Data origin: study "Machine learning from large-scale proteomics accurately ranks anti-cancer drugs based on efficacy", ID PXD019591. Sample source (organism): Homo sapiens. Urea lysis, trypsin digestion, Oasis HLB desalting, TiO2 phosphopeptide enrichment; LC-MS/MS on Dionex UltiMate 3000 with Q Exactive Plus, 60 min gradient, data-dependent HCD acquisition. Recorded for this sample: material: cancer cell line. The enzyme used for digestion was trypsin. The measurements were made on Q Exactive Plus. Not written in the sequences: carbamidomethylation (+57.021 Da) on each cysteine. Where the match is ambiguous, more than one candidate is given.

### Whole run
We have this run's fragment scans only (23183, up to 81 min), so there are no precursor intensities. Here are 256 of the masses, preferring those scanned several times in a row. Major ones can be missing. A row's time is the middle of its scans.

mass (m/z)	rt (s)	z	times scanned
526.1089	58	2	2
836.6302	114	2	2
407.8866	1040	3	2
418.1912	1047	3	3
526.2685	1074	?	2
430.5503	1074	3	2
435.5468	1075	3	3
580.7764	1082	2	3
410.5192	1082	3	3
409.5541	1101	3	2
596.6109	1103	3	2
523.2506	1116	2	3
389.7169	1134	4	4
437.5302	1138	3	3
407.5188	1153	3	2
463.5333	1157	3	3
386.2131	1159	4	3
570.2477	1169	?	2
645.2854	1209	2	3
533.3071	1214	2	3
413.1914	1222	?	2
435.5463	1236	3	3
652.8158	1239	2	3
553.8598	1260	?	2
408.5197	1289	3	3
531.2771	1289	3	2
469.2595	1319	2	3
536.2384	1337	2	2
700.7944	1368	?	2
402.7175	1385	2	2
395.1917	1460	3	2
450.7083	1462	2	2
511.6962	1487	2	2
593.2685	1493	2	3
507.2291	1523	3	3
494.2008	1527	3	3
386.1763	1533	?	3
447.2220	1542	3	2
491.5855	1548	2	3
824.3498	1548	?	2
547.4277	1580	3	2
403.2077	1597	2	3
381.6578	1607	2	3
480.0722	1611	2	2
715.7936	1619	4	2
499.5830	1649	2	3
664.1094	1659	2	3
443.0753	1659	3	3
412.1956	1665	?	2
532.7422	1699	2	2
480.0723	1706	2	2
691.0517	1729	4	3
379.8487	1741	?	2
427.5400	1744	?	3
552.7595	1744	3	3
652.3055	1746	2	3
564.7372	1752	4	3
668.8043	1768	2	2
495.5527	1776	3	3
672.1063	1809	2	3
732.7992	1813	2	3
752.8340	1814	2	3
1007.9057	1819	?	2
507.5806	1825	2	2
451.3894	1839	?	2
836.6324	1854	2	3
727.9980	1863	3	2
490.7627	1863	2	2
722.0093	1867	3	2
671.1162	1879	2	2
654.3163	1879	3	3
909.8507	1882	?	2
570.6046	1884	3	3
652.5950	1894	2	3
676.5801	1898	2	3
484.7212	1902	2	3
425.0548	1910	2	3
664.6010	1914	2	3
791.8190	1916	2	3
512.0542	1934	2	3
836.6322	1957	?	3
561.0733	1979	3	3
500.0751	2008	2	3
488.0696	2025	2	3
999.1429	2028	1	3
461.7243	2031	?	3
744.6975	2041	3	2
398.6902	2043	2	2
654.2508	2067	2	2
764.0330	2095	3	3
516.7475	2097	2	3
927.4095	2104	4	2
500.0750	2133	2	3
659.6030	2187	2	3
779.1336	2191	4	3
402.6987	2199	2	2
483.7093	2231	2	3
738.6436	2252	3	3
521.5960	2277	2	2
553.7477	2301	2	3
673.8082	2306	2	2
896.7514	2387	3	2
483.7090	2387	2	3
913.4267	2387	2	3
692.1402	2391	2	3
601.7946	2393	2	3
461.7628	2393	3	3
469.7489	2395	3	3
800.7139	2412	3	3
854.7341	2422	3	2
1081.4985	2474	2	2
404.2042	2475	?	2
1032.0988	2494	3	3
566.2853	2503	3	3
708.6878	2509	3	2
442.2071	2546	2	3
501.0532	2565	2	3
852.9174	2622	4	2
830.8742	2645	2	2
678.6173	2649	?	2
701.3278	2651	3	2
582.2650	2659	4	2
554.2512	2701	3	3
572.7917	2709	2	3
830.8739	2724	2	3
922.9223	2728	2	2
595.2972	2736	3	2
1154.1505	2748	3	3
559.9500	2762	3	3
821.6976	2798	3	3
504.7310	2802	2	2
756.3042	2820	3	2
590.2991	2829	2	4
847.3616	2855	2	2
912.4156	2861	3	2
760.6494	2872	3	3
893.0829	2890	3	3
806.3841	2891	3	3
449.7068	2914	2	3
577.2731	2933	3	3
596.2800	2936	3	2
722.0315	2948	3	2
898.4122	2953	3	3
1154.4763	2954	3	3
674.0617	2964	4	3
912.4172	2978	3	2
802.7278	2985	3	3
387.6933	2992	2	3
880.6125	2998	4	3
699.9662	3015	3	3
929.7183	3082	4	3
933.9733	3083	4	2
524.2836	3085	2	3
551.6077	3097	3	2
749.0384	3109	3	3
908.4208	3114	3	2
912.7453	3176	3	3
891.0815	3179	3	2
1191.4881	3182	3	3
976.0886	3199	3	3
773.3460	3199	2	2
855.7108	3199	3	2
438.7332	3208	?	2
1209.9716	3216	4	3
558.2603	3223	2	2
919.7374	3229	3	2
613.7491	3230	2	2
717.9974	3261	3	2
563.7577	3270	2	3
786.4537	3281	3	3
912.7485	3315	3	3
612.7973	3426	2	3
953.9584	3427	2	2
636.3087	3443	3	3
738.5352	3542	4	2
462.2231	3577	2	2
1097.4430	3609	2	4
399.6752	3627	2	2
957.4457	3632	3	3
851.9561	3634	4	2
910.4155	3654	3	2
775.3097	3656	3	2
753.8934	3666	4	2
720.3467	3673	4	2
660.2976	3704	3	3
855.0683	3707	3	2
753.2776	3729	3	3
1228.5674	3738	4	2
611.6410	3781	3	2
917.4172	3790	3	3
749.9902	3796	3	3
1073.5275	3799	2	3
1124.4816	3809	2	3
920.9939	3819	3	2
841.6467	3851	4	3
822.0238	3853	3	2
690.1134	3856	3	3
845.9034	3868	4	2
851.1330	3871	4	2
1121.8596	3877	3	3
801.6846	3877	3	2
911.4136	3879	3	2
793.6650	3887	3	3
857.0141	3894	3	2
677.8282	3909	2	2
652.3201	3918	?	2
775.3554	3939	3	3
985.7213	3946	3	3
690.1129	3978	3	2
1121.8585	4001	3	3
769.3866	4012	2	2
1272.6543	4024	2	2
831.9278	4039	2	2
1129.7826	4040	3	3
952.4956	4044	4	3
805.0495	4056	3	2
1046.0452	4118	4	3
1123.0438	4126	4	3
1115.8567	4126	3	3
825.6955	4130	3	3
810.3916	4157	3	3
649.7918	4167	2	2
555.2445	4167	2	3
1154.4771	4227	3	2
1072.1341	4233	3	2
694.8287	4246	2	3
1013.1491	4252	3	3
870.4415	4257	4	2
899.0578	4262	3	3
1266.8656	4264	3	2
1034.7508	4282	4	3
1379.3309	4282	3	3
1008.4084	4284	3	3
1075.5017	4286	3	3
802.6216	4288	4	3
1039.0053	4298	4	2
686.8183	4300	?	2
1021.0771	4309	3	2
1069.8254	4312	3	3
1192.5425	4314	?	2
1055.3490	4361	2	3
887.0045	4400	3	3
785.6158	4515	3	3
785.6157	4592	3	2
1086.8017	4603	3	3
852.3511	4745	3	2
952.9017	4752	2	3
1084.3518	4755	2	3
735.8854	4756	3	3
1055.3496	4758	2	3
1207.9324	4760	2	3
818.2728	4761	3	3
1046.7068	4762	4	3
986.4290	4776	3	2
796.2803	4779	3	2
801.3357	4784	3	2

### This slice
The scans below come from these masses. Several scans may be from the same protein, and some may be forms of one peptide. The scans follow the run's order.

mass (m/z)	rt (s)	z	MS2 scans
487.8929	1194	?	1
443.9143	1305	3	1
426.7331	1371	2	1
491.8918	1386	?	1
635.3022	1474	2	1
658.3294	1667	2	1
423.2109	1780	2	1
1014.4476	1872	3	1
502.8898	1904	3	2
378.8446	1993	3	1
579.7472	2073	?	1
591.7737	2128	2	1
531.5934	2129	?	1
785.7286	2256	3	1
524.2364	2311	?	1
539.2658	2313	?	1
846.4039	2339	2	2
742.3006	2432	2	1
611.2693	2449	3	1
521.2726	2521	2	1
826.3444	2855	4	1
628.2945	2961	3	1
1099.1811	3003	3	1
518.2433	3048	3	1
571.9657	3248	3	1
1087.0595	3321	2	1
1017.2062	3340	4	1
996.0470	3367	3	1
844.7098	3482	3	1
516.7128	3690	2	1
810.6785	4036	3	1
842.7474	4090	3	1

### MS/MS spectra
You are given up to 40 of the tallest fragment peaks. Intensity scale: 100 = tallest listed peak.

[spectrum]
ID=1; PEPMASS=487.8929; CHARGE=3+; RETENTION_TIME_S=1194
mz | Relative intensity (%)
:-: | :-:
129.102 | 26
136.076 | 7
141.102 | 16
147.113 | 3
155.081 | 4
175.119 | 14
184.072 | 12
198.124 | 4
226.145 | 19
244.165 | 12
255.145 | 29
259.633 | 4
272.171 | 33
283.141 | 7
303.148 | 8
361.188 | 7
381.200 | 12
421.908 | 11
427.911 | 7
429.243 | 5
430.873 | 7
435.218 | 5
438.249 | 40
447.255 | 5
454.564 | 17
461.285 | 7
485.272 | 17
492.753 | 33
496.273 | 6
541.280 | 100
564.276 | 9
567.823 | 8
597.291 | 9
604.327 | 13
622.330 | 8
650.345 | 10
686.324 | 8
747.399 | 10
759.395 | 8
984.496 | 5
Candidates: {"GGS(ph)VPPQHHPSGPK": "99%"}
Source protein: Sorting nexin-18 (SNX18, Q96RF0)
Marked peaks: 129.102 (y_1-H2O); 147.113 (y_1); 184.072 (b_3-H3PO4); 244.165 (y_2); 283.141 (b_4-H3PO4); 435.218 (y_8-H2O 2+); 485.272 (y_5); 492.753 (y_9 2+); 541.280 (y_10 2+); 597.291 (internal-PPQHH); 622.330 (y_6); 759.395 (y_7); 984.496 (y_9)

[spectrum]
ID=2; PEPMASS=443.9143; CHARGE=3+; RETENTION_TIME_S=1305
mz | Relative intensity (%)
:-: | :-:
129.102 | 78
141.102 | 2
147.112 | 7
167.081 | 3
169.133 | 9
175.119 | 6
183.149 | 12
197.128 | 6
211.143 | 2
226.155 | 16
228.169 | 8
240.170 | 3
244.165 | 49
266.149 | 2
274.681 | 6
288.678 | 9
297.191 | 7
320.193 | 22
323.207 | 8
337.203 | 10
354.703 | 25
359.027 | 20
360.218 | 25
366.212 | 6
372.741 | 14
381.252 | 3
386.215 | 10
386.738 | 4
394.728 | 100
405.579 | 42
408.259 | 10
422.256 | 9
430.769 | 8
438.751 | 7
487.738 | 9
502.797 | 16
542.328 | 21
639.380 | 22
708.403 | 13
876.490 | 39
Candidates: {"KVKPAS(ph)PVAQPK": "99%"}
Source protein: RNA-binding protein 33 (RBM33, Q96EV2)
Marked peaks: 129.102 (y_1-H2O); 147.112 (y_1); 211.143 (b_2-NH3); 226.155 (y_2-H2O); 228.169 (b_2); 244.165 (y_2); 297.191 (b_6-H3PO4 2+); 320.193 (y_6 2+); 354.703 (y_7-H3PO4 2+); 430.769 (b_9-H3PO4 2+); 438.751 (y_9-H3PO4 2+); 487.738 (y_9 2+); 502.797 (y_10-H3PO4 2+); 542.328 (y_5); 639.380 (y_6); 708.403 (y_7-H3PO4); 876.490 (y_9-H3PO4)

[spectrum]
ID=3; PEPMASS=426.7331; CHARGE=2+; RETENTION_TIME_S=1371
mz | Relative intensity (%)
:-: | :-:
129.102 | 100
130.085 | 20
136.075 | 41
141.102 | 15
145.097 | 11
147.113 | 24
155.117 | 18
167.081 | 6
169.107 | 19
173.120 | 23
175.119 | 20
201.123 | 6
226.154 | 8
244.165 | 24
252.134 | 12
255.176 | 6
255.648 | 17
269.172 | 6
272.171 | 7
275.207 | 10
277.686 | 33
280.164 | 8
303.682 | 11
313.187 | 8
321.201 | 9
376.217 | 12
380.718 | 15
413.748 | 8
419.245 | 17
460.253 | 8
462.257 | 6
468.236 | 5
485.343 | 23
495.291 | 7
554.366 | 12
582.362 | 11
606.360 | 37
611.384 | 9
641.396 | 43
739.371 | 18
Candidates: unassigned

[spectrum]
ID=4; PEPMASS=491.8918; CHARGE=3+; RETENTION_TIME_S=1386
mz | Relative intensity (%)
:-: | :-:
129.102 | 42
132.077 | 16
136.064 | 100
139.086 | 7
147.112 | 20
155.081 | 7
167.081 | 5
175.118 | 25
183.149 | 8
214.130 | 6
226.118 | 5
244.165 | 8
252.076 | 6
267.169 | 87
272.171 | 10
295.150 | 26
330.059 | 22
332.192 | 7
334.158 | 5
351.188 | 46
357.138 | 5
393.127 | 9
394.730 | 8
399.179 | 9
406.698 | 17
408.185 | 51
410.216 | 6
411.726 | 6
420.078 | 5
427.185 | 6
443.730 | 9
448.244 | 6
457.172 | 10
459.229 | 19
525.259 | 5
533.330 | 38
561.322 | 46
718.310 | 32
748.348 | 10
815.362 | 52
Candidates: {"GRHPLPGSDS(ph)QSR": "50%", "GRHPLPGSDSQS(ph)R": "25%", "GRHPLPGS(ph)DSQSR": "20%"}
Source protein: Cell division cycle-associated protein 7 (CDCA7, Q9BWT1)
Marked peaks (first sequence): 175.118 (y_1); 214.130 (b_2); 334.158 (b_3-NH3); 351.188 (b_3); 357.138 (internal-PGSD); 408.185 (y_8-H3PO4 2+); 448.244 (b_4); 457.172 (y_8 2+); 459.229 (b_9 2+); 533.330 (a_5); 561.322 (b_5); 718.310 (y_7-H3PO4); 815.362 (y_8-H3PO4)

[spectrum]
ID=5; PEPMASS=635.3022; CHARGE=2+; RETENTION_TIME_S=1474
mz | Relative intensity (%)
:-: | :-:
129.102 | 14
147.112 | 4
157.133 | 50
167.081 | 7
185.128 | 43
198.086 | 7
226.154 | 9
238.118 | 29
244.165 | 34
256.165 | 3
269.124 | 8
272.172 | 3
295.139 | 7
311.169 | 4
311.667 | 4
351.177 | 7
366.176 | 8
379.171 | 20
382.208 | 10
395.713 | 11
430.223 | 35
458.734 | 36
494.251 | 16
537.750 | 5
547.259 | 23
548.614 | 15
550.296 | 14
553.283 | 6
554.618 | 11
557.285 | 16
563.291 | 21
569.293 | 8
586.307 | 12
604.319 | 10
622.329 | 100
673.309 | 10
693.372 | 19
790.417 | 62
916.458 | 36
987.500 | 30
Candidates: {"ALAGS(ph)PAPSGHPK": "99%"}
Source protein: Opioid growth factor receptor (OGFR, Q9NZT2)
Marked peaks: 129.102 (y_1-H2O); 147.112 (y_1); 157.133 (a_2); 185.128 (b_2); 226.154 (y_2-H2O); 244.165 (y_2); 256.165 (b_3); 311.667 (y_6 2+); 379.171 (internal-PSGH); 382.208 (b_5-H3PO4); 395.713 (y_8 2+); 430.223 (y_9-H3PO4 2+); 458.734 (y_10-H3PO4 2+); 494.251 (y_11-H3PO4 2+); 547.259 (internal-PAPSGH); 550.296 (b_7-H3PO4); 586.307 (p-H3PO4 2+); 604.319 (y_6-H2O); 622.329 (y_6); 693.372 (y_7); 790.417 (y_8); 916.458 (y_10-H3PO4); 987.500 (y_11-H3PO4)

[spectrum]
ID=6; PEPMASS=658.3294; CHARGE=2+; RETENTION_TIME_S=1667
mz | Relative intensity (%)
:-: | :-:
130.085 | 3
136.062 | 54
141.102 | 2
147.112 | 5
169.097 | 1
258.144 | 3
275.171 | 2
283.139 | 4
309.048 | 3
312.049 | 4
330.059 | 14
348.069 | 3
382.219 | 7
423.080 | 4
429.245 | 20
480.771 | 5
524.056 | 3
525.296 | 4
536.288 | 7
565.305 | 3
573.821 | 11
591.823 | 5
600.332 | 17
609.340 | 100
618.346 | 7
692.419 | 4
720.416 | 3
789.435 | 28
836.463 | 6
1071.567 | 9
Candidates: {"APGRPQLS(ph)PGQK": "99%"}
Source protein: Neutrophil cytosol factor 2 (NCF2, P19878)
Marked peaks: 130.085 (y_1-NH3); 141.102 (a_2); 147.112 (y_1); 169.097 (b_2); 258.144 (y_2-NH3); 275.171 (y_2); 283.139 (internal-PGQ); 382.219 (b_4); 429.245 (y_4); 525.296 (y_10-H3PO4 2+); 536.288 (b_11-H3PO4 2+); 573.821 (y_11-H3PO4 2+); 609.340 (p-H3PO4 2+); 692.419 (a_7); 720.416 (b_7); 789.435 (b_8-H3PO4); 836.463 (y_8-H3PO4); 1071.567 (b_11-H3PO4)

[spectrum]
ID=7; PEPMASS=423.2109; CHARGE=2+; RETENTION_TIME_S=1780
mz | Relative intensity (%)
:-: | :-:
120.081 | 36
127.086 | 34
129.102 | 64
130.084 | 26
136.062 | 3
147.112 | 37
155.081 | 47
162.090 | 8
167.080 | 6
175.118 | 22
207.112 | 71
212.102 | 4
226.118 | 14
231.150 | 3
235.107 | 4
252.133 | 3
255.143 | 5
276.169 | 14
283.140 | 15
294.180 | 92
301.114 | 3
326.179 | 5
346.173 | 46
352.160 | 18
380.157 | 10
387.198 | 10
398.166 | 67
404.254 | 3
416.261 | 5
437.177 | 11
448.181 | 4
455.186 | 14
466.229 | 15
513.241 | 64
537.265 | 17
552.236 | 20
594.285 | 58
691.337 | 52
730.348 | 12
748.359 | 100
Candidates: {"PGPGAGDFK": "99%"}
Source protein: Rho GTPase-activating protein 45 (ARHGAP45, Q92619)
Marked peaks: 120.081 (immonium F); 127.086 (a_2); 129.102 (y_1-H2O); 130.084 (y_1-NH3); 147.112 (y_1); 155.081 (b_2); 212.102 (internal-GPG); 226.118 (internal-PGA); 252.133 (b_3); 276.169 (y_2-H2O); 283.140 (internal-GPGA); 294.180 (y_2); 301.114 (internal-GAGD); 346.173 (y_7 2+); 398.166 (internal-PGAGD); 466.229 (y_4); 537.265 (y_5); 552.236 (b_7); 594.285 (y_6); 691.337 (y_7); 730.348 (y_8-H2O); 748.359 (y_8)

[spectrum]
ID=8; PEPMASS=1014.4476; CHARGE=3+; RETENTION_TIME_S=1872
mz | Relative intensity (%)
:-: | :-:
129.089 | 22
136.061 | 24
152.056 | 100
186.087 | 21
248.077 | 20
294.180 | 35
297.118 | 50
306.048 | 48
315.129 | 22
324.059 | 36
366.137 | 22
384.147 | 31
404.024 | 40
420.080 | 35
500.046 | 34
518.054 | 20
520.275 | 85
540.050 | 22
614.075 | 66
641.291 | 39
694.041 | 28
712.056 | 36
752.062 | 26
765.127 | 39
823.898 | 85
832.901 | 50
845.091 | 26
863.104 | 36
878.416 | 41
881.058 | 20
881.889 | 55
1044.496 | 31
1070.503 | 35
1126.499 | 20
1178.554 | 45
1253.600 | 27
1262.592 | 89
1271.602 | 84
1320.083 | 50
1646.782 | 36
Candidates: {"EGQSPASQAGTQHPPAQATAHSQSS(ph)PEFK": "60%", "EGQSPASQAGTQHPPAQATAHSQS(ph)SPEFK": "15%", "EGQSPASQAGTQHPPAQATAHS(ph)QSSPEFK": "10%", "EGQSPASQAGTQHPPAQAT(ph)AHSQSSPEFK": "5%"}
Source protein: Ras and Rab interactor 3 (RIN3, Q8TB24)
Marked peaks (first sequence): 294.180 (y_2); 297.118 (b_3-H2O); 315.129 (b_3); 384.147 (b_4-H2O); 520.275 (y_4); 832.901 (y_16-H3PO4 2+); 881.889 (y_16 2+); 1044.496 (y_20-H3PO4 2+); 1271.602 (y_12-H3PO4)

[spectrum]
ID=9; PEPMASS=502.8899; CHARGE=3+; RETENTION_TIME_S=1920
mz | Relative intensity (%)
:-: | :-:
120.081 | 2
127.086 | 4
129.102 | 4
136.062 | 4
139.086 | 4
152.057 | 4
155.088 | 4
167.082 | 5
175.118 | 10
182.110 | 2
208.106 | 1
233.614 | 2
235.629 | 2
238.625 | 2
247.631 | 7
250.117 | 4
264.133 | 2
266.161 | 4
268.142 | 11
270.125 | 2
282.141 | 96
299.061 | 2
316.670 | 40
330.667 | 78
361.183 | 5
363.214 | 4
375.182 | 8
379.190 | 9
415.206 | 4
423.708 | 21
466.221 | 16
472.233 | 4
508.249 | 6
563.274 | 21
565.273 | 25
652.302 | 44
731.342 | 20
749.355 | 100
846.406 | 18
Candidates: {"HKMS(ph)PPPSGFGER": "99%"}
Source protein: Isoform 2 of Ribonucleoprotein PTB-binding 1 (RAVER1, Q8IY67-2)
Marked peaks: 120.081 (immonium F); 175.118 (y_1); 233.614 (b_4-H3PO4 2+); 266.161 (b_2); 282.141 (b_5-H3PO4 2+); 330.667 (b_6-H3PO4 2+); 361.183 (y_3); 375.182 (y_7 2+); 379.190 (b_3-H2O); 423.708 (y_8 2+); 466.221 (b_4-H3PO4); 472.233 (y_9 2+); 508.249 (y_4); 563.274 (b_5-H3PO4); 565.273 (y_5); 652.302 (y_6); 731.342 (y_7-H2O); 749.355 (y_7); 846.406 (y_8)

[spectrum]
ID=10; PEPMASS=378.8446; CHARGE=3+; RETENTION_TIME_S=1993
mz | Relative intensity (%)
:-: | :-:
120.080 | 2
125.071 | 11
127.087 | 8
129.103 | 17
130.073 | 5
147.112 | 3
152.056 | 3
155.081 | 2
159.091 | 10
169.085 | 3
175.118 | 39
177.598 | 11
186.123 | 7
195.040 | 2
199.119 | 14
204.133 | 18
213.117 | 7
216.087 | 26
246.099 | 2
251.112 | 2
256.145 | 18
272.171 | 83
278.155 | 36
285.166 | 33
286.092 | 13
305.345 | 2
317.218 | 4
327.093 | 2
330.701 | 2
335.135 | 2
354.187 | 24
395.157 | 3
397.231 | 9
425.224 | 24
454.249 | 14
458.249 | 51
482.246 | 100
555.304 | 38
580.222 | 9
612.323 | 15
Candidates: {"RQS(ph)AGPWPR": "99%"}
Source protein: RAS protein activator like-3 (RASAL3, Q86YV0)
Marked peaks: 127.087 (internal-GP-CO); 155.081 (internal-GP); 159.091 (immonium W); 175.118 (y_1); 177.598 (b_3-H3PO4 2+); 213.117 (b_4-H3PO4 2+); 272.171 (y_2); 278.155 (y_4 2+); 285.166 (b_2); 354.187 (b_3-H3PO4); 425.224 (b_4-H3PO4); 458.249 (y_3); 482.246 (b_5-H3PO4); 555.304 (y_4); 580.222 (b_5); 612.323 (y_5)

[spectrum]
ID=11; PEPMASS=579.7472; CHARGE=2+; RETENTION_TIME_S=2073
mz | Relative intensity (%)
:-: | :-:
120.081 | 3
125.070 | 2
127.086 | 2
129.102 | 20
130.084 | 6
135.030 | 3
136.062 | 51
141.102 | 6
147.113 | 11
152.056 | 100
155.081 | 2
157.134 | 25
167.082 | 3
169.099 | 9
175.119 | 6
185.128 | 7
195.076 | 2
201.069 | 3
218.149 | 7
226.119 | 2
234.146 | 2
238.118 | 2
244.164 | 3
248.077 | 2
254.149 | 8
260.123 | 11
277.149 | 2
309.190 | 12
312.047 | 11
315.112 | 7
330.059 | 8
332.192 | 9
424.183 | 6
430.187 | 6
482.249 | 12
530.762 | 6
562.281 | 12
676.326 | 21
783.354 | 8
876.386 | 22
Candidates: {"ALS(ph)MNTENAK": "99%"}
Source protein: Isoform 3 of Sodium bicarbonate cotransporter 3 (SLC4A7, Q9Y6M7-3) (or a close relative)
Marked peaks: 129.102 (y_1-H2O); 130.084 (y_1-NH3); 147.113 (y_1); 157.134 (a_2); 185.128 (b_2); 218.149 (y_2); 254.149 (b_3-H3PO4); 332.192 (y_3); 530.762 (p-H3PO4 2+); 562.281 (y_5); 676.326 (y_6); 876.386 (y_8-H3PO4)

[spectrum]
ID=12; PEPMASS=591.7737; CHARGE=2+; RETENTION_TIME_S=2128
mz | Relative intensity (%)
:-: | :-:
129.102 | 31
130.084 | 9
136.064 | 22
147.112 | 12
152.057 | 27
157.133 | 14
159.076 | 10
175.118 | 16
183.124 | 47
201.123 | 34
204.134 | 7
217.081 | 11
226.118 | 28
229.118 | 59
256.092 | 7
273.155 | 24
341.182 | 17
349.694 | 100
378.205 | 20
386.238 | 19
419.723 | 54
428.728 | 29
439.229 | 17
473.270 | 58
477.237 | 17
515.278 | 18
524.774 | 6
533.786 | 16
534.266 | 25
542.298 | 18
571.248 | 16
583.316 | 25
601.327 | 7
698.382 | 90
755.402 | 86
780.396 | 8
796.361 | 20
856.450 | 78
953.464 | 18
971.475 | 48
Candidates: {"LDTGPQSLS(ph)GK": "95%"}
Source protein: General transcription factor IIF subunit 1 (GTF2F1, P35269)
Marked peaks: 129.102 (y_1-H2O); 130.084 (y_1-NH3); 147.112 (y_1); 159.076 (internal-TG); 201.123 (a_2); 204.134 (y_2); 217.081 (internal-DT); 226.118 (internal-PQ); 229.118 (b_2); 273.155 (y_3-H3PO4); 349.694 (y_7-H3PO4 2+); 378.205 (y_8-H3PO4 2+); 386.238 (y_4-H3PO4); 428.728 (y_9-H3PO4 2+); 473.270 (y_5-H3PO4); 571.248 (y_5); 601.327 (y_6-H3PO4); 698.382 (y_7-H3PO4); 755.402 (y_8-H3PO4); 796.361 (y_7); 856.450 (y_9-H3PO4); 971.475 (y_10-H3PO4)

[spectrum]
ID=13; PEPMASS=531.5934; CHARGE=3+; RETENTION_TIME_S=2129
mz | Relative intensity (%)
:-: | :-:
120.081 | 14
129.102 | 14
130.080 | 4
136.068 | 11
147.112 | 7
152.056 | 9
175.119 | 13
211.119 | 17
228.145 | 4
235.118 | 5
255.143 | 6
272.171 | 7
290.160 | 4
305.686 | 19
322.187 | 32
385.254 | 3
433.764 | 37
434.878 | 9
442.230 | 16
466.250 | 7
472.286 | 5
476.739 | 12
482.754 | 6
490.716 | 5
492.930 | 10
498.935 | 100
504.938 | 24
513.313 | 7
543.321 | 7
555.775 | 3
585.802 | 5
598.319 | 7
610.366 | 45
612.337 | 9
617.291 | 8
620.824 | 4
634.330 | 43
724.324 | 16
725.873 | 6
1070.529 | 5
Candidates: {"ARPWTRDS(ph)ASLPR": "98%"}
Source protein: RAS protein activator like-3 (RASAL3, Q86YV0)
Marked peaks: 175.119 (y_1); 211.119 (b_2-NH3); 228.145 (b_2); 255.143 (y_2-NH3); 272.171 (y_2); 385.254 (y_3); 442.230 (b_7 2+); 472.286 (y_4); 476.739 (b_8-H3PO4 2+); 498.935 (p-H3PO4 3+); 543.321 (y_5); 555.775 (b_10-H3PO4 2+); 585.802 (y_10-H3PO4 2+); 634.330 (y_11-H3PO4 2+)

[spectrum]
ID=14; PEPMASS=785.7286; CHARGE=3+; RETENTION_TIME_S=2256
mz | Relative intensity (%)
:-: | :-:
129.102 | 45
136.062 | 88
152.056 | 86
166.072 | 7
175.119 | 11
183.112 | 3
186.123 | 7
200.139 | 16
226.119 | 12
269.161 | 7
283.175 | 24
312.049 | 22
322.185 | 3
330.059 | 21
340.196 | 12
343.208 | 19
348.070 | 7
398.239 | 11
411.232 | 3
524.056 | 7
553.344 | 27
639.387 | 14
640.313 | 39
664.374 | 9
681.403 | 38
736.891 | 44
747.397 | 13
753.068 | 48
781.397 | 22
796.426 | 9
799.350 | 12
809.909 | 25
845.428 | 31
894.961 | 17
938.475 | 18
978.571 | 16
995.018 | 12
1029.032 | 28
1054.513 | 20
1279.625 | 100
Candidates: {"KAS(ph)LSVAGPGKPQEEDQPLPAR": "98%"}
Source protein: Serine/threonine-protein kinase Nek4 (NEK4, P51957)
Marked peaks: 175.119 (y_1); 183.112 (b_2-NH3); 186.123 (internal-GK); 200.139 (b_2); 226.119 (internal-PQ); 269.161 (b_3-H3PO4); 283.175 (internal-PGK); 340.196 (internal-GPGK); 343.208 (y_3); 411.232 (internal-GKPQ); 553.344 (y_5); 639.387 (b_7-H3PO4); 640.313 (y_11 2+); 664.374 (y_6-NH3); 681.403 (y_6); 753.068 (p-H3PO4 3+); 781.397 (y_14 2+); 796.426 (y_7); 809.909 (y_15 2+); 845.428 (y_16 2+); 894.961 (y_17 2+); 938.475 (y_18 2+); 978.571 (b_11-H3PO4); 995.018 (y_19 2+); 1054.513 (y_9); 1279.625 (y_11)

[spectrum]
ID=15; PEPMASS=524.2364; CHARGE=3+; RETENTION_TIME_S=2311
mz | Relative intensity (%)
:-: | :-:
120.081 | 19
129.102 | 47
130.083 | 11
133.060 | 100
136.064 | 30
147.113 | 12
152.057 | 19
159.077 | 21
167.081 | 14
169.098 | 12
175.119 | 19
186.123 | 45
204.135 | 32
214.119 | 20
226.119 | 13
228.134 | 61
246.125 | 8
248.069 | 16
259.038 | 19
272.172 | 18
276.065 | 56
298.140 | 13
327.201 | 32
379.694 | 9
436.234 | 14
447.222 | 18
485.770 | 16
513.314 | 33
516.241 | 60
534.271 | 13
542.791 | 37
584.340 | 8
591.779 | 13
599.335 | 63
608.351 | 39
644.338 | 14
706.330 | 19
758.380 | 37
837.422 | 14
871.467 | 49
Candidates: {"DCLNVLNKS(ph)NEGK": "99%"}
Source protein: Prefoldin subunit 5 (PFDN5, Q99471)
Marked peaks: 129.102 (y_1-H2O); 147.113 (y_1); 186.123 (y_2-H2O); 204.135 (y_2); 214.119 (internal-NV); 228.134 (internal-LN); 248.069 (a_2); 276.065 (b_2); 327.201 (internal-LNV); 379.694 (y_7-H3PO4 2+); 436.234 (y_8-H3PO4 2+); 447.222 (y_4); 485.770 (y_9-H3PO4 2+); 516.241 (y_5-H3PO4); 542.791 (y_10-H3PO4 2+); 591.779 (y_10 2+); 599.335 (y_11-H3PO4 2+); 644.338 (y_6-H3PO4); 758.380 (y_7-H3PO4); 871.467 (y_8-H3PO4)

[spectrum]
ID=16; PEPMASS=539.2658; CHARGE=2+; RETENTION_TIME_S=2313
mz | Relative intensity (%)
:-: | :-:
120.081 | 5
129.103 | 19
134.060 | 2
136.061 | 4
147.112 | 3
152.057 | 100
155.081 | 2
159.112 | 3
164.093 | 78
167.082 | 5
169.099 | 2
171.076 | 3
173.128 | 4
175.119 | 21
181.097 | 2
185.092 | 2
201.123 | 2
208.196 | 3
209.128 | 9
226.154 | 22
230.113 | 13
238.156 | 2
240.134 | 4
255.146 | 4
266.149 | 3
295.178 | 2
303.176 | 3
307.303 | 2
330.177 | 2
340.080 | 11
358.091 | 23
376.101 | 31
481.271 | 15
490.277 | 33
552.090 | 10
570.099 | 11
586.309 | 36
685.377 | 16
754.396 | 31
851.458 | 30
Candidates: {"KPS(ph)VPWQR": "99%"}
Source protein: RAS protein activator like-3 (RASAL3, Q86YV0)
Marked peaks: 175.119 (y_1); 209.128 (b_2-NH3); 226.154 (b_2); 295.178 (b_3-H3PO4); 303.176 (y_2); 490.277 (p-H3PO4 2+); 586.309 (y_4); 685.377 (y_5); 754.396 (y_6-H3PO4); 851.458 (y_7-H3PO4)

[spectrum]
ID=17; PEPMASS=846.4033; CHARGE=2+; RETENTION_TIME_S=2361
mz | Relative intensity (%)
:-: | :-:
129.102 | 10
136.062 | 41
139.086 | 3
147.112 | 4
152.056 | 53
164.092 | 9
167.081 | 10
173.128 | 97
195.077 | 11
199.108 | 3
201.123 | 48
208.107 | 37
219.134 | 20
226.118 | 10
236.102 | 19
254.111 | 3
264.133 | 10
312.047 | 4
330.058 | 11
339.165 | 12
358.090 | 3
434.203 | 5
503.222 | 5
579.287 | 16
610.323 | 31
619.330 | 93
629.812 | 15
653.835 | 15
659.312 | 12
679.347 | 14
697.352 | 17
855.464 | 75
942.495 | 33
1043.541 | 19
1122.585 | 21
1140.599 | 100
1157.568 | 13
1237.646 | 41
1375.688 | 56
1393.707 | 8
Candidates: {"TVSS(ph)PPTSPRPGSAATV": "95%"}
Source protein: Signal recognition particle subunit SRP72 (SRP72, O76094)
Marked peaks: 173.128 (a_2); 199.108 (internal-PT); 201.123 (b_2); 219.134 (y_2); 610.323 (y_13-H2O 2+); 619.330 (y_13 2+); 653.835 (y_14-H3PO4 2+); 697.352 (y_15-H3PO4 2+); 855.464 (y_9); 942.495 (y_10); 1043.541 (y_11); 1122.585 (y_12-H2O); 1140.599 (y_12); 1237.646 (y_13); 1375.688 (b_15-H3PO4); 1393.707 (y_15-H3PO4)

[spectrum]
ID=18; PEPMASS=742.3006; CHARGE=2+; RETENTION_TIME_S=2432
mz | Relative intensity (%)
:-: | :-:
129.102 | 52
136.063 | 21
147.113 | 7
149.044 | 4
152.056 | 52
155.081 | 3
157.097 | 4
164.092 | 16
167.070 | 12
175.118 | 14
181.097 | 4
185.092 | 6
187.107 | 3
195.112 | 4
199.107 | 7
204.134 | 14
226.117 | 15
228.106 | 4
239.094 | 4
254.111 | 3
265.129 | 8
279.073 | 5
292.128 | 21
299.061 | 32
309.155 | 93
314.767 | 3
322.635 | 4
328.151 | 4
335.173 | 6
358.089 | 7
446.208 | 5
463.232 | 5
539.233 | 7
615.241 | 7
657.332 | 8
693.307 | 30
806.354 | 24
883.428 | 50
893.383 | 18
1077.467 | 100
Candidates: {"T(ph)PQPSSPMDQMGK": "99%"}
Source protein: AT-rich interactive domain-containing protein 1A (ARID1A, O14497)
Marked peaks: 129.102 (y_1-H2O); 147.113 (y_1); 157.097 (internal-PS-CO); 181.097 (b_2-H3PO4); 185.092 (internal-PS); 187.107 (y_2-NH3); 204.134 (y_2); 226.117 (internal-PQ); 279.073 (b_2); 309.155 (b_3-H3PO4); 335.173 (y_3); 446.208 (y_4-NH3); 463.232 (y_4); 539.233 (y_10 2+); 615.241 (internal-PSSPMD); 693.307 (p-H3PO4 2+); 806.354 (y_7); 893.383 (y_8); 1077.467 (y_10)

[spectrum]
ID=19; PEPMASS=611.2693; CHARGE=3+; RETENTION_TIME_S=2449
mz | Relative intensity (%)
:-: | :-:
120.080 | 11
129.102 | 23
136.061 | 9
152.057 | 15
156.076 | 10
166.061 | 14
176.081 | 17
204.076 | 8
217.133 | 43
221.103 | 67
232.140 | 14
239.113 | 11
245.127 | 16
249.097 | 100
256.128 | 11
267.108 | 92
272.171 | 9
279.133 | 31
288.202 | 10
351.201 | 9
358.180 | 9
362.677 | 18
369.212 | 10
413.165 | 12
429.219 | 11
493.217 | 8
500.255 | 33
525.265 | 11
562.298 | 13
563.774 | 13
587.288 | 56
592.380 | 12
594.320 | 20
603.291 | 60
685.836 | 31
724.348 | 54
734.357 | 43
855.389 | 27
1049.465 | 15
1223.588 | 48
Candidates: not identified

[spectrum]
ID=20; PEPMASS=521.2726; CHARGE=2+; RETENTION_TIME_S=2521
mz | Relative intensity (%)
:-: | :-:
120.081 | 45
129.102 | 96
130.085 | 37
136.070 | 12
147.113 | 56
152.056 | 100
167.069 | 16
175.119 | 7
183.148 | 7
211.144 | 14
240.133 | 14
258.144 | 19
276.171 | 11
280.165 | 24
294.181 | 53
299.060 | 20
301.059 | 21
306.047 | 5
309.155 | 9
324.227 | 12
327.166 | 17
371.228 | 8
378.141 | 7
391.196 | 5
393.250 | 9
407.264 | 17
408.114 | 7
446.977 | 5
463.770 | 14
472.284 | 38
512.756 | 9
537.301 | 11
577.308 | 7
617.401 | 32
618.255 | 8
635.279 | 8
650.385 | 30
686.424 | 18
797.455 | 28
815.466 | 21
Candidates: {"KES(ph)PLLFK": "99%"}
Source protein: Moesin (MSN, P26038)
Marked peaks: 120.081 (immonium F); 129.102 (y_1-H2O); 130.085 (y_1-NH3); 147.113 (y_1); 183.148 (internal-PL-CO); 211.144 (internal-PL); 240.133 (b_2-H2O); 258.144 (b_2); 276.171 (y_2-H2O); 294.181 (y_2); 324.227 (internal-PLL); 327.166 (b_3-H3PO4); 378.141 (internal-S(ph)PL); 407.264 (y_3); 408.114 (b_3-NH3); 472.284 (p-H3PO4 2+); 512.756 (p-NH3 2+); 537.301 (b_5-H3PO4); 617.401 (y_5); 618.255 (b_5-NH3); 635.279 (b_5); 650.385 (b_6-H3PO4); 686.424 (y_6-H3PO4); 797.455 (b_7-H3PO4); 815.466 (y_7-H3PO4)

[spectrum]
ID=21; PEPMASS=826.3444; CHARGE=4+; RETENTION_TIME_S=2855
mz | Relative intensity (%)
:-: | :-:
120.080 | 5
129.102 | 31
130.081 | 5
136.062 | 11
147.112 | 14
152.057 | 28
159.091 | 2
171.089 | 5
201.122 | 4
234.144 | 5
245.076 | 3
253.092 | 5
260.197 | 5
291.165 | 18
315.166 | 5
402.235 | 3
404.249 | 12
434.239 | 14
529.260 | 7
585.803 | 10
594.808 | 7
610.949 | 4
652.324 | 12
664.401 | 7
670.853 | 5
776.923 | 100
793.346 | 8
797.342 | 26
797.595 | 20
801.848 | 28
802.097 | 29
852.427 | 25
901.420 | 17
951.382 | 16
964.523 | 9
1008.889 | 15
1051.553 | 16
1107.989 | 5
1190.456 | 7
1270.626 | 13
Candidates: {"KADEESDSQMS(ph)PSHSSTDDHSNWFIIGSK": "60%", "KADEESDSQMSPSHS(ph)STDDHSNWFIIGSK": "5%", "KADEESDSQMSPSHSS(ph)TDDHSNWFIIGSK": "5%", "KADEESDSQMSPS(ph)HSSTDDHSNWFIIGSK": "5%", "none of these": "25%"}
Source protein: Transcription factor SPT20 homolog (SUPT20H, Q8NEM7), if the peptide is right
Marked peaks (first sequence): 120.080 (immonium F); 129.102 (y_1-H2O); 147.112 (y_1); 159.091 (immonium W); 234.144 (y_2); 291.165 (y_3); 315.166 (b_3); 404.249 (y_4); 585.803 (y_10-H2O 2+); 594.808 (y_10 2+); 610.949 (y_16 3+); 652.324 (y_11 2+); 664.401 (y_6); 801.848 (p-H3PO4 4+); 802.097 (p-H3PO4 4+ iso1); 951.382 (b_18-H3PO4 2+); 964.523 (y_8); 1008.889 (b_19-H3PO4 2+); 1051.553 (y_9); 1107.989 (y_20-H3PO4 2+); 1190.456 (b_11-H3PO4)

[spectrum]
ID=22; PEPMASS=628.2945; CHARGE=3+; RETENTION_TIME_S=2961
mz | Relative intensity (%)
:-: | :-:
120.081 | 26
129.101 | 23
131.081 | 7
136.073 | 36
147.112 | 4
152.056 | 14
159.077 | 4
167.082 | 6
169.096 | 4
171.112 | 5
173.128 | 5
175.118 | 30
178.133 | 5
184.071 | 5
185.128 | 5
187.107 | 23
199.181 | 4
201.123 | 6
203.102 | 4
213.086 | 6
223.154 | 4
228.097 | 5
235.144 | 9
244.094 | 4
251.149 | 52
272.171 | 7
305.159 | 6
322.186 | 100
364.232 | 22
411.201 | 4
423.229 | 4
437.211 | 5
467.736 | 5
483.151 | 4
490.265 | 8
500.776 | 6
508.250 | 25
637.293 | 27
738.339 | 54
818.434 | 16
Candidates: {"LHLGTTQNS(ph)LTEADFR": "65%", "LHLGTT(ph)QNSLTEADFR": "20%", "LHLGT(ph)TQNSLTEADFR": "15%"}
Source protein: Vacuolar protein sorting-associated protein 4B (VPS4B, O75351)
Marked peaks (first sequence): 120.081 (immonium F); 131.081 (internal-GT-CO); 159.077 (internal-GT); 171.112 (internal-LG); 175.118 (y_1); 203.102 (internal-TT); 223.154 (a_2); 251.149 (b_2); 305.159 (y_2-NH3); 322.186 (y_2); 364.232 (b_3); 437.211 (y_3); 467.736 (b_9-H3PO4 2+); 508.250 (y_4); 637.293 (y_5); 738.339 (y_6)

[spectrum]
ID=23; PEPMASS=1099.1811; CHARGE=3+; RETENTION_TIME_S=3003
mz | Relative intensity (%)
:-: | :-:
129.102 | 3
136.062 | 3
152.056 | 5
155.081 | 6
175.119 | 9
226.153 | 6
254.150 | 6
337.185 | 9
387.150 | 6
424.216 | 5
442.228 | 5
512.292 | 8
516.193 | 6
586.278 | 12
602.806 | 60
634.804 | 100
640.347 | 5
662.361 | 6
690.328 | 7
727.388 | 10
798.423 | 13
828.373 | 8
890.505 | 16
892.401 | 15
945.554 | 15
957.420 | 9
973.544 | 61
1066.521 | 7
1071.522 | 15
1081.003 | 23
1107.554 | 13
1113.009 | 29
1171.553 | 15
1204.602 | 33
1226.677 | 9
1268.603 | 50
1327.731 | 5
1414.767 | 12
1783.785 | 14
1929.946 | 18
Candidates: {"T(ph)PPRDLPTIPGVTSPSSDEPPM(ox)EASQSHLR": "90%"}
Source protein: Eukaryotic translation initiation factor 4E-binding protein 1 (EIF4EBP1, Q13541)
Marked peaks: 155.081 (internal-PG); 175.119 (y_1); 254.150 (internal-PGV); 387.150 (internal-PSSD); 442.228 (internal-PGVTS); 512.292 (y_4); 516.193 (internal-PSSDE); 586.278 (y_10 2+); 602.806 (y_11-CH4SO 2+); 634.804 (y_11 2+); 640.347 (y_5); 662.361 (b_6-H3PO4); 690.328 (y_12-H2O 2+); 727.388 (y_6); 798.423 (y_7); 892.401 (y_16 2+); 973.544 (b_9-H3PO4); 1066.521 (p-H3PO4 3+); 1071.522 (b_9); 1081.003 (y_21-CH4SO 2+); 1107.554 (y_10-CH4SO); 1113.009 (y_21 2+); 1171.553 (y_10); 1204.602 (y_11-CH4SO); 1226.677 (b_12-H3PO4); 1268.603 (y_11); 1327.731 (b_13-H3PO4); 1414.767 (b_14-H3PO4); 1783.785 (y_16); 1929.946 (b_19-H3PO4)

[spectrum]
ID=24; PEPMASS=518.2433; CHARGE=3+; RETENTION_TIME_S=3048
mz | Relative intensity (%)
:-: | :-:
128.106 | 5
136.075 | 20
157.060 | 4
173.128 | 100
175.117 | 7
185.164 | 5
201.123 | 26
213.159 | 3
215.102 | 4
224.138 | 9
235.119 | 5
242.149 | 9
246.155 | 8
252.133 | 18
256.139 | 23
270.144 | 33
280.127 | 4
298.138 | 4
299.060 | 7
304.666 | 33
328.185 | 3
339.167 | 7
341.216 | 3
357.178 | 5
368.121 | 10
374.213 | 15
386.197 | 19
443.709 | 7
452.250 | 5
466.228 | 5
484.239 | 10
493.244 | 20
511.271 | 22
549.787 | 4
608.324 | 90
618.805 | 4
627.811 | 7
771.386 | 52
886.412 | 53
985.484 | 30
Candidates: {"SLS(ph)SLVDYPHQAR": "95%"}
Source protein: Rho GTPase-activating protein 45 (ARHGAP45, Q92619)
Marked peaks: 136.075 (immonium Y); 173.128 (a_2); 175.117 (y_1); 185.164 (internal-LV-CO); 201.123 (b_2); 213.159 (internal-LV); 215.102 (internal-VD); 235.119 (internal-PH); 246.155 (y_2); 256.139 (y_4 2+); 270.144 (b_3-H3PO4); 304.666 (y_5 2+); 328.185 (internal-LVD); 357.178 (b_4-H3PO4); 368.121 (b_3); 374.213 (y_3); 386.197 (y_6 2+); 443.709 (y_7 2+); 484.239 (y_8-H2O 2+); 493.244 (y_8 2+); 511.271 (y_4); 549.787 (y_9 2+); 608.324 (y_5); 627.811 (y_11-H3PO4 2+); 771.386 (y_6); 886.412 (y_7); 985.484 (y_8)

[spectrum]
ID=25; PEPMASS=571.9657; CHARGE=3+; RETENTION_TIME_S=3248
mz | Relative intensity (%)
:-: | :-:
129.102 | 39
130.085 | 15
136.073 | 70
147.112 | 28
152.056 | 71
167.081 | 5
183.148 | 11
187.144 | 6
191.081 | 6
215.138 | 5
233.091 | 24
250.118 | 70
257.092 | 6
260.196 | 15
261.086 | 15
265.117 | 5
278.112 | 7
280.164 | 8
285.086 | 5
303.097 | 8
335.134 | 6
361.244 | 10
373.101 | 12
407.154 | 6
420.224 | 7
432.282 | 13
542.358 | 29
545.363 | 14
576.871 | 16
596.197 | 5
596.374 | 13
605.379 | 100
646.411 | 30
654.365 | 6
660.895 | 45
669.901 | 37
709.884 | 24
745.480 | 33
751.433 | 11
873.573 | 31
Candidates: no reliable match

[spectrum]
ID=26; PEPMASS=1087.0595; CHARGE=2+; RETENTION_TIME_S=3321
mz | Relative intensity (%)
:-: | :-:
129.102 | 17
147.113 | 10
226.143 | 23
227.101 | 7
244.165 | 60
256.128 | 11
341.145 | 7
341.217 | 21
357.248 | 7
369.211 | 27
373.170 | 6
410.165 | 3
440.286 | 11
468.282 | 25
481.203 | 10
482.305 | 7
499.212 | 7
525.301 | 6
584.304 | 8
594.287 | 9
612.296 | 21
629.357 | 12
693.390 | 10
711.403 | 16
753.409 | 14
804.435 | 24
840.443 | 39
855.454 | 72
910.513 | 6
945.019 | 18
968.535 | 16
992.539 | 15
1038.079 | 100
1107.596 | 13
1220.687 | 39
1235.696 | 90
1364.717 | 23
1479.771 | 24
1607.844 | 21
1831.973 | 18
Candidates: {"SVS(ph)LVKDEPGLLPEGGSALPK": "80%", "S(ph)VSLVKDEPGLLPEGGSALPK": "15%"}
Source protein: NHS-like protein 2 (NHSL2, Q5HYW2)
Marked peaks (first sequence): 129.102 (y_1-H2O); 147.113 (y_1); 227.101 (internal-EP); 244.165 (y_2); 256.128 (b_3-H3PO4); 341.145 (internal-PEGG); 357.248 (y_3); 369.211 (b_4-H3PO4); 373.170 (internal-KDE); 468.282 (b_5-H3PO4); 499.212 (internal-PEGGSA); 594.287 (b_11-H2O 2+); 629.357 (y_7); 711.403 (b_7-H3PO4); 804.435 (y_16 2+); 840.443 (b_8-H3PO4); 855.454 (y_9); 910.513 (y_18 2+); 945.019 (y_19-H3PO4 2+); 968.535 (y_10); 1038.079 (p-H3PO4 2+); 1107.596 (b_11-H3PO4); 1220.687 (b_12-H3PO4); 1235.696 (y_13); 1364.717 (y_14); 1479.771 (y_15); 1607.844 (y_16); 1831.973 (b_19-H3PO4)

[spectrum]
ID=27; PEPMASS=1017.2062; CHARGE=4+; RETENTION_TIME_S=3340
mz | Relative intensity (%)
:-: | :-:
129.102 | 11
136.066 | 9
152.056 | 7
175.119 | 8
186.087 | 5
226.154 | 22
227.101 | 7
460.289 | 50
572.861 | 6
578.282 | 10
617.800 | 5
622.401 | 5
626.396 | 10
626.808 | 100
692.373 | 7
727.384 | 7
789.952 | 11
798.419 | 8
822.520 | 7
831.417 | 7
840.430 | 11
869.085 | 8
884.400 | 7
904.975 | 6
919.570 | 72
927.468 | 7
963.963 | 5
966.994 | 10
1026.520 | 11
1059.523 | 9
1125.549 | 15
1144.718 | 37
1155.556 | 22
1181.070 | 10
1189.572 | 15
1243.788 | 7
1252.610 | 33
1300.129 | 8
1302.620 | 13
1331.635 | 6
Candidates: {"NS(ph)PVTKT(ph)PPRDLPTIPGVTS(ph)PSSDEPPMEASQSHLR": "45%", "NS(ph)PVTKTPPRDLPT(ph)IPGVTS(ph)PSSDEPPMEASQSHLR": "15%", "NS(ph)PVT(ph)KTPPRDLPTIPGVTS(ph)PSSDEPPMEASQSHLR": "10%", "none of these": "30%"}
Source protein: Eukaryotic translation initiation factor 4E-binding protein 1 (EIF4EBP1, Q13541), if the peptide is right
Marked peaks (first sequence): 175.119 (y_1); 578.282 (y_10 2+); 617.800 (y_11-H2O 2+); 626.808 (y_11 2+); 727.384 (y_6); 798.419 (y_7); 840.430 (b_15-H3PO4 2+); 884.400 (y_16 2+); 927.468 (y_8); 966.994 (b_18-H3PO4 2+); 1155.556 (y_10); 1252.610 (y_11)

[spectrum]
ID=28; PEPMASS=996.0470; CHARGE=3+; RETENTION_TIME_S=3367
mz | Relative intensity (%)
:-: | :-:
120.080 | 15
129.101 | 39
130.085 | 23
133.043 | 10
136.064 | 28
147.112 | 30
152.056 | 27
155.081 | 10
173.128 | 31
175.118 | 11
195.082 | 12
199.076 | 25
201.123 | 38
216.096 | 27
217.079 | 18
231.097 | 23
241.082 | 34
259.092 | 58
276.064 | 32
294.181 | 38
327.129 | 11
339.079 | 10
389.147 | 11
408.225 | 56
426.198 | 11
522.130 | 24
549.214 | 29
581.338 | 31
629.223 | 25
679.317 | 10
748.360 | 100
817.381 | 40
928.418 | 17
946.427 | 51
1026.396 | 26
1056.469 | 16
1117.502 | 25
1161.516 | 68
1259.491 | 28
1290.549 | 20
Candidates: {"EEICDMDSSEAMSLESQES(ph)PNENFK": "90%"}
Source protein: Telomere-associated protein RIF1 (RIF1, Q5UIP0)
Marked peaks: 120.080 (immonium F); 129.101 (y_1-H2O); 130.085 (y_1-NH3); 133.043 (immonium C(cam)); 147.112 (y_1); 173.128 (internal-SL-CO); 201.123 (internal-SL); 216.096 (internal-SQ); 217.079 (internal-SE); 231.097 (a_2); 241.082 (b_2-H2O); 259.092 (b_2); 276.064 (internal-CD); 294.181 (y_2); 389.147 (internal-ICD); 408.225 (y_3); 522.130 (internal-CDMD); 629.223 (b_5-H2O); 748.360 (y_6); 817.381 (y_7-H3PO4); 946.427 (y_8-H3PO4); 1026.396 (y_8-H2O); 1161.516 (y_10-H3PO4); 1259.491 (y_10); 1290.549 (y_11-H3PO4)

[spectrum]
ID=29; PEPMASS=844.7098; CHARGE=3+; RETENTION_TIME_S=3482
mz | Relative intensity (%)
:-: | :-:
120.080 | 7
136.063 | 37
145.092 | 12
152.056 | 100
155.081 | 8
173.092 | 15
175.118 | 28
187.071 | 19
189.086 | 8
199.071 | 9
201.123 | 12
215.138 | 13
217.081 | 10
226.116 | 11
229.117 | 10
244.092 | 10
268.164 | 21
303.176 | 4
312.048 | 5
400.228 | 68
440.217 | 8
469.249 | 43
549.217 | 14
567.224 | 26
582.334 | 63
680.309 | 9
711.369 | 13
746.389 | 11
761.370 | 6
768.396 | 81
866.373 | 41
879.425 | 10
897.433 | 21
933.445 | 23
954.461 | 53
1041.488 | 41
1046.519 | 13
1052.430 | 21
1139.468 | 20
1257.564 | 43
Candidates: {"ATLSSTSGLDLMSESGEGEIS(ph)PQR": "99%"}
Source protein: LIM domain only protein 7 (LMO7, Q8WWI1)
Marked peaks: 155.081 (b_2-H2O); 173.092 (b_2); 175.118 (y_1); 187.071 (internal-GE); 189.086 (internal-ST); 199.071 (internal-SE-H2O); 201.123 (internal-LS); 215.138 (internal-TL); 217.081 (internal-SE); 226.116 (internal-PQ); 229.117 (internal-LD); 244.092 (internal-GEG); 268.164 (b_3-H2O); 303.176 (y_2); 400.228 (y_3); 469.249 (y_4-H3PO4); 549.217 (y_4-H2O); 567.224 (y_4); 582.334 (y_5-H3PO4); 680.309 (y_5); 711.369 (y_6-H3PO4); 768.396 (y_7-H3PO4); 866.373 (y_7); 897.433 (y_8-H3PO4); 933.445 (b_10); 954.461 (y_9-H3PO4); 1041.488 (y_10-H3PO4); 1052.430 (y_9); 1139.468 (y_10); 1257.564 (y_12-H3PO4)

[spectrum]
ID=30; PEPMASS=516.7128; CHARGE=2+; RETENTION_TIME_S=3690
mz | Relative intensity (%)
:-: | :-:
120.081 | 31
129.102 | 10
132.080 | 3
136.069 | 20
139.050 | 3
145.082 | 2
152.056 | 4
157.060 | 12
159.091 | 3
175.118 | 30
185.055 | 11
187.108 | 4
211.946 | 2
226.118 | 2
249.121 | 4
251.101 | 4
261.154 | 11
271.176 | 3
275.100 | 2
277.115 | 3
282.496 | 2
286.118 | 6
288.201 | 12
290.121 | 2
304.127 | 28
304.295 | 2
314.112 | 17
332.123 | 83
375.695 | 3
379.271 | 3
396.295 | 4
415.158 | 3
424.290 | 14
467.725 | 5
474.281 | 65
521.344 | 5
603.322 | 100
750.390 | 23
Candidates: {"S(ph)DFEWLR": "99%"}
Source protein: Sorting nexin-3 (SNX3, O60493)
Marked peaks: 120.081 (immonium F); 159.091 (immonium W); 175.118 (y_1); 185.055 (b_2-H3PO4); 249.121 (internal-FE-CO); 271.176 (y_2-NH3); 277.115 (internal-FE); 288.201 (y_2); 332.123 (b_3-H3PO4); 375.695 (y_5 2+); 467.725 (p-H3PO4 2+); 474.281 (y_3); 603.322 (y_4); 750.390 (y_5)

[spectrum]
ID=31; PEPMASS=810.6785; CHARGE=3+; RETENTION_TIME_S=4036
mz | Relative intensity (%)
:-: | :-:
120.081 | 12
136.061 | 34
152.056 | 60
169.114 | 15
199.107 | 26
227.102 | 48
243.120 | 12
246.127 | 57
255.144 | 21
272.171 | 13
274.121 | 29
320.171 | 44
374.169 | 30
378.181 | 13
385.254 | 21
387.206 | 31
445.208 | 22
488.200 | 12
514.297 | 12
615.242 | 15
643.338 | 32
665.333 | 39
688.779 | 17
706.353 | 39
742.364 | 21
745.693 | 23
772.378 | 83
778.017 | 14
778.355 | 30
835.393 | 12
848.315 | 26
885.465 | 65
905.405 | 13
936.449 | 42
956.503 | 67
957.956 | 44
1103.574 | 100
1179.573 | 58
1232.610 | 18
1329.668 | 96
Candidates: {"S(ph)IHS(ph)FMTHPEFAIEEELPR": "55%", "S(ph)IHSFMT(ph)HPEFAIEEELPR": "40%"}
Source protein: Plasma membrane calcium-transporting ATPase 4 (ATP2B4, P23634)
Marked peaks (first sequence): 120.081 (immonium F); 199.107 (internal-PE-CO); 227.102 (internal-PE); 255.144 (y_2-NH3); 272.171 (y_2); 320.171 (b_3-H3PO4); 374.169 (internal-PEF); 378.181 (y_6-NH3 2+); 385.254 (y_3); 445.208 (internal-PEFA); 514.297 (y_4); 615.242 (b_10-H3PO4 2+); 643.338 (y_5); 665.333 (y_11 2+); 688.779 (b_11-H3PO4 2+); 772.378 (y_6); 778.017 (p-H3PO4 3+); 778.355 (p-H3PO4 3+ iso1); 885.465 (y_7); 956.503 (y_8); 957.956 (y_16-H3PO4 2+); 1103.574 (y_9); 1232.610 (y_10); 1329.668 (y_11)

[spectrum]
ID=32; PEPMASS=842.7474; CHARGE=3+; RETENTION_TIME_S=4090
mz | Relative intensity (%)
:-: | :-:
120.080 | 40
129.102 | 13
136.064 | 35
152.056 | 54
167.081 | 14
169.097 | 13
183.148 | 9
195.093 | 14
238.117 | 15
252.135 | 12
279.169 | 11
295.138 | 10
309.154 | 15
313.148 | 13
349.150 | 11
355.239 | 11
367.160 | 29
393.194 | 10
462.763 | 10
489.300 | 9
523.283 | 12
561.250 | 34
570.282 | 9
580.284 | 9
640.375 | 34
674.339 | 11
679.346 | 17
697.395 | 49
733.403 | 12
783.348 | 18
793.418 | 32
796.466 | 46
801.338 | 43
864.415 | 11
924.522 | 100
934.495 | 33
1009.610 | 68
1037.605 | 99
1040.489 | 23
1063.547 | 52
Candidates: {"RVVLGDGVQLPPGDYSTT(ph)PGGTLF": "50%", "RVVLGDGVQLPPGDY(ph)STTPGGTLF": "15%", "RVVLGDGVQLPPGDYS(ph)TTPGGTLF": "10%", "RVVLGDGVQLPPGDYSTTPGGT(ph)LF": "5%", "none of these": "20%"}
Source protein: Eukaryotic translation initiation factor 4E-binding protein 1 (EIF4EBP1, Q13541)
Marked peaks (first sequence): 120.080 (b_2-NH3 2+); 252.135 (internal-PPG); 279.169 (y_2); 313.148 (internal-PGGT); 367.160 (internal-PPGD); 462.763 (b_9 2+); 640.375 (b_6); 697.395 (b_7); 796.466 (b_8); 924.522 (b_9); 1009.610 (a_10); 1037.605 (b_10)

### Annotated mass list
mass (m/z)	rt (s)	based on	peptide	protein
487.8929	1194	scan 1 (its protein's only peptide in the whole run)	GGS(ph)VPPQHHPSGPK	SNX18 (rests on one peptide)
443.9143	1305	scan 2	KVKPAS(ph)PVAQPK	RBM33
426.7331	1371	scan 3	unlabelled	-
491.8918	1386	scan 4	GRHPLPGSDS(ph)QSR (site uncertain)	CDCA7
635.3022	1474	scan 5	ALAGS(ph)PAPSGHPK	OGFR
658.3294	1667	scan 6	APGRPQLS(ph)PGQK	NCF2
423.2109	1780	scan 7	PGPGAGDFK	ARHGAP45
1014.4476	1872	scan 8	EGQSPASQAGTQHPPAQATAHSQSS(ph)PEFK (site uncertain)	RIN3
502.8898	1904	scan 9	HKMS(ph)PPPSGFGER	RAVER1
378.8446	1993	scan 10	RQS(ph)AGPWPR	RASAL3
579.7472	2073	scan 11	ALS(ph)MNTENAK	SLC4A7 (or a close relative)
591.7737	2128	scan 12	LDTGPQSLS(ph)GK	GTF2F1
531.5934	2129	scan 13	ARPWTRDS(ph)ASLPR	RASAL3
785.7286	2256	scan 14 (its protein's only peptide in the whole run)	KAS(ph)LSVAGPGKPQEEDQPLPAR	NEK4 (rests on one peptide)
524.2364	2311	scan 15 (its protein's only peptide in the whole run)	DCLNVLNKS(ph)NEGK	PFDN5 (rests on one peptide)
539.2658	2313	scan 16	KPS(ph)VPWQR	RASAL3
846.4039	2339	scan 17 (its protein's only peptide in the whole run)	TVSS(ph)PPTSPRPGSAATV	SRP72 (rests on one peptide)
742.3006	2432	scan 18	T(ph)PQPSSPMDQMGK	ARID1A
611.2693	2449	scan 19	unlabelled	-
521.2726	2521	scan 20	KES(ph)PLLFK	MSN
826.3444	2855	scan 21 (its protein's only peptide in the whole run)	KADEESDSQMS(ph)PSHSSTDDHSNWFIIGSK (uncertain)	SUPT20H, if the peptide is right (rests on one peptide)
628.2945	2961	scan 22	LHLGTTQNS(ph)LTEADFR (site uncertain)	VPS4B
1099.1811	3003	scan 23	T(ph)PPRDLPTIPGVTSPSSDEPPM(ox)EASQSHLR	EIF4EBP1
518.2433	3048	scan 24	SLS(ph)SLVDYPHQAR	ARHGAP45
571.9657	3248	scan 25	unlabelled	-
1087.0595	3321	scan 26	SVS(ph)LVKDEPGLLPEGGSALPK (site uncertain)	NHSL2
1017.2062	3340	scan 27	NS(ph)PVTKT(ph)PPRDLPTIPGVTS(ph)PSSDEPPMEASQSHLR (only a guess)	EIF4EBP1, if the peptide is right
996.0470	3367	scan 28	EEICDMDSSEAMSLESQES(ph)PNENFK	RIF1
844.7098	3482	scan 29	ATLSSTSGLDLMSESGEGEIS(ph)PQR	LMO7
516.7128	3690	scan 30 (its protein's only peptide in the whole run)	S(ph)DFEWLR	SNX3 (rests on one peptide)
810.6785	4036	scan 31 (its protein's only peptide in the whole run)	S(ph)IHS(ph)FMTHPEFAIEEELPR (site uncertain)	ATP2B4 (rests on one peptide)
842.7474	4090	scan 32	RVVLGDGVQLPPGDYSTT(ph)PGGTLF (site uncertain)	EIF4EBP1

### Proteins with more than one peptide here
- Scans 7 and 24: 2 peptides of Rho GTPase-activating protein 45 (ARHGAP45, Q92619). These scans cover residues 633-641 and 949-961 of its 1136 residues.
- Scans 10, 13 and 16: 3 peptides of RAS protein activator like-3 (RASAL3, Q86YV0). These scans cover residues 829-837 and 850-870 of its 1011 residues.
- Scans 23 and 32: 2 peptides of Eukaryotic translation initiation factor 4E-binding protein 1 (EIF4EBP1, Q13541). These scans cover residues 20-43 and 70-99 of its 118 residues. Scan 27 may belong here too.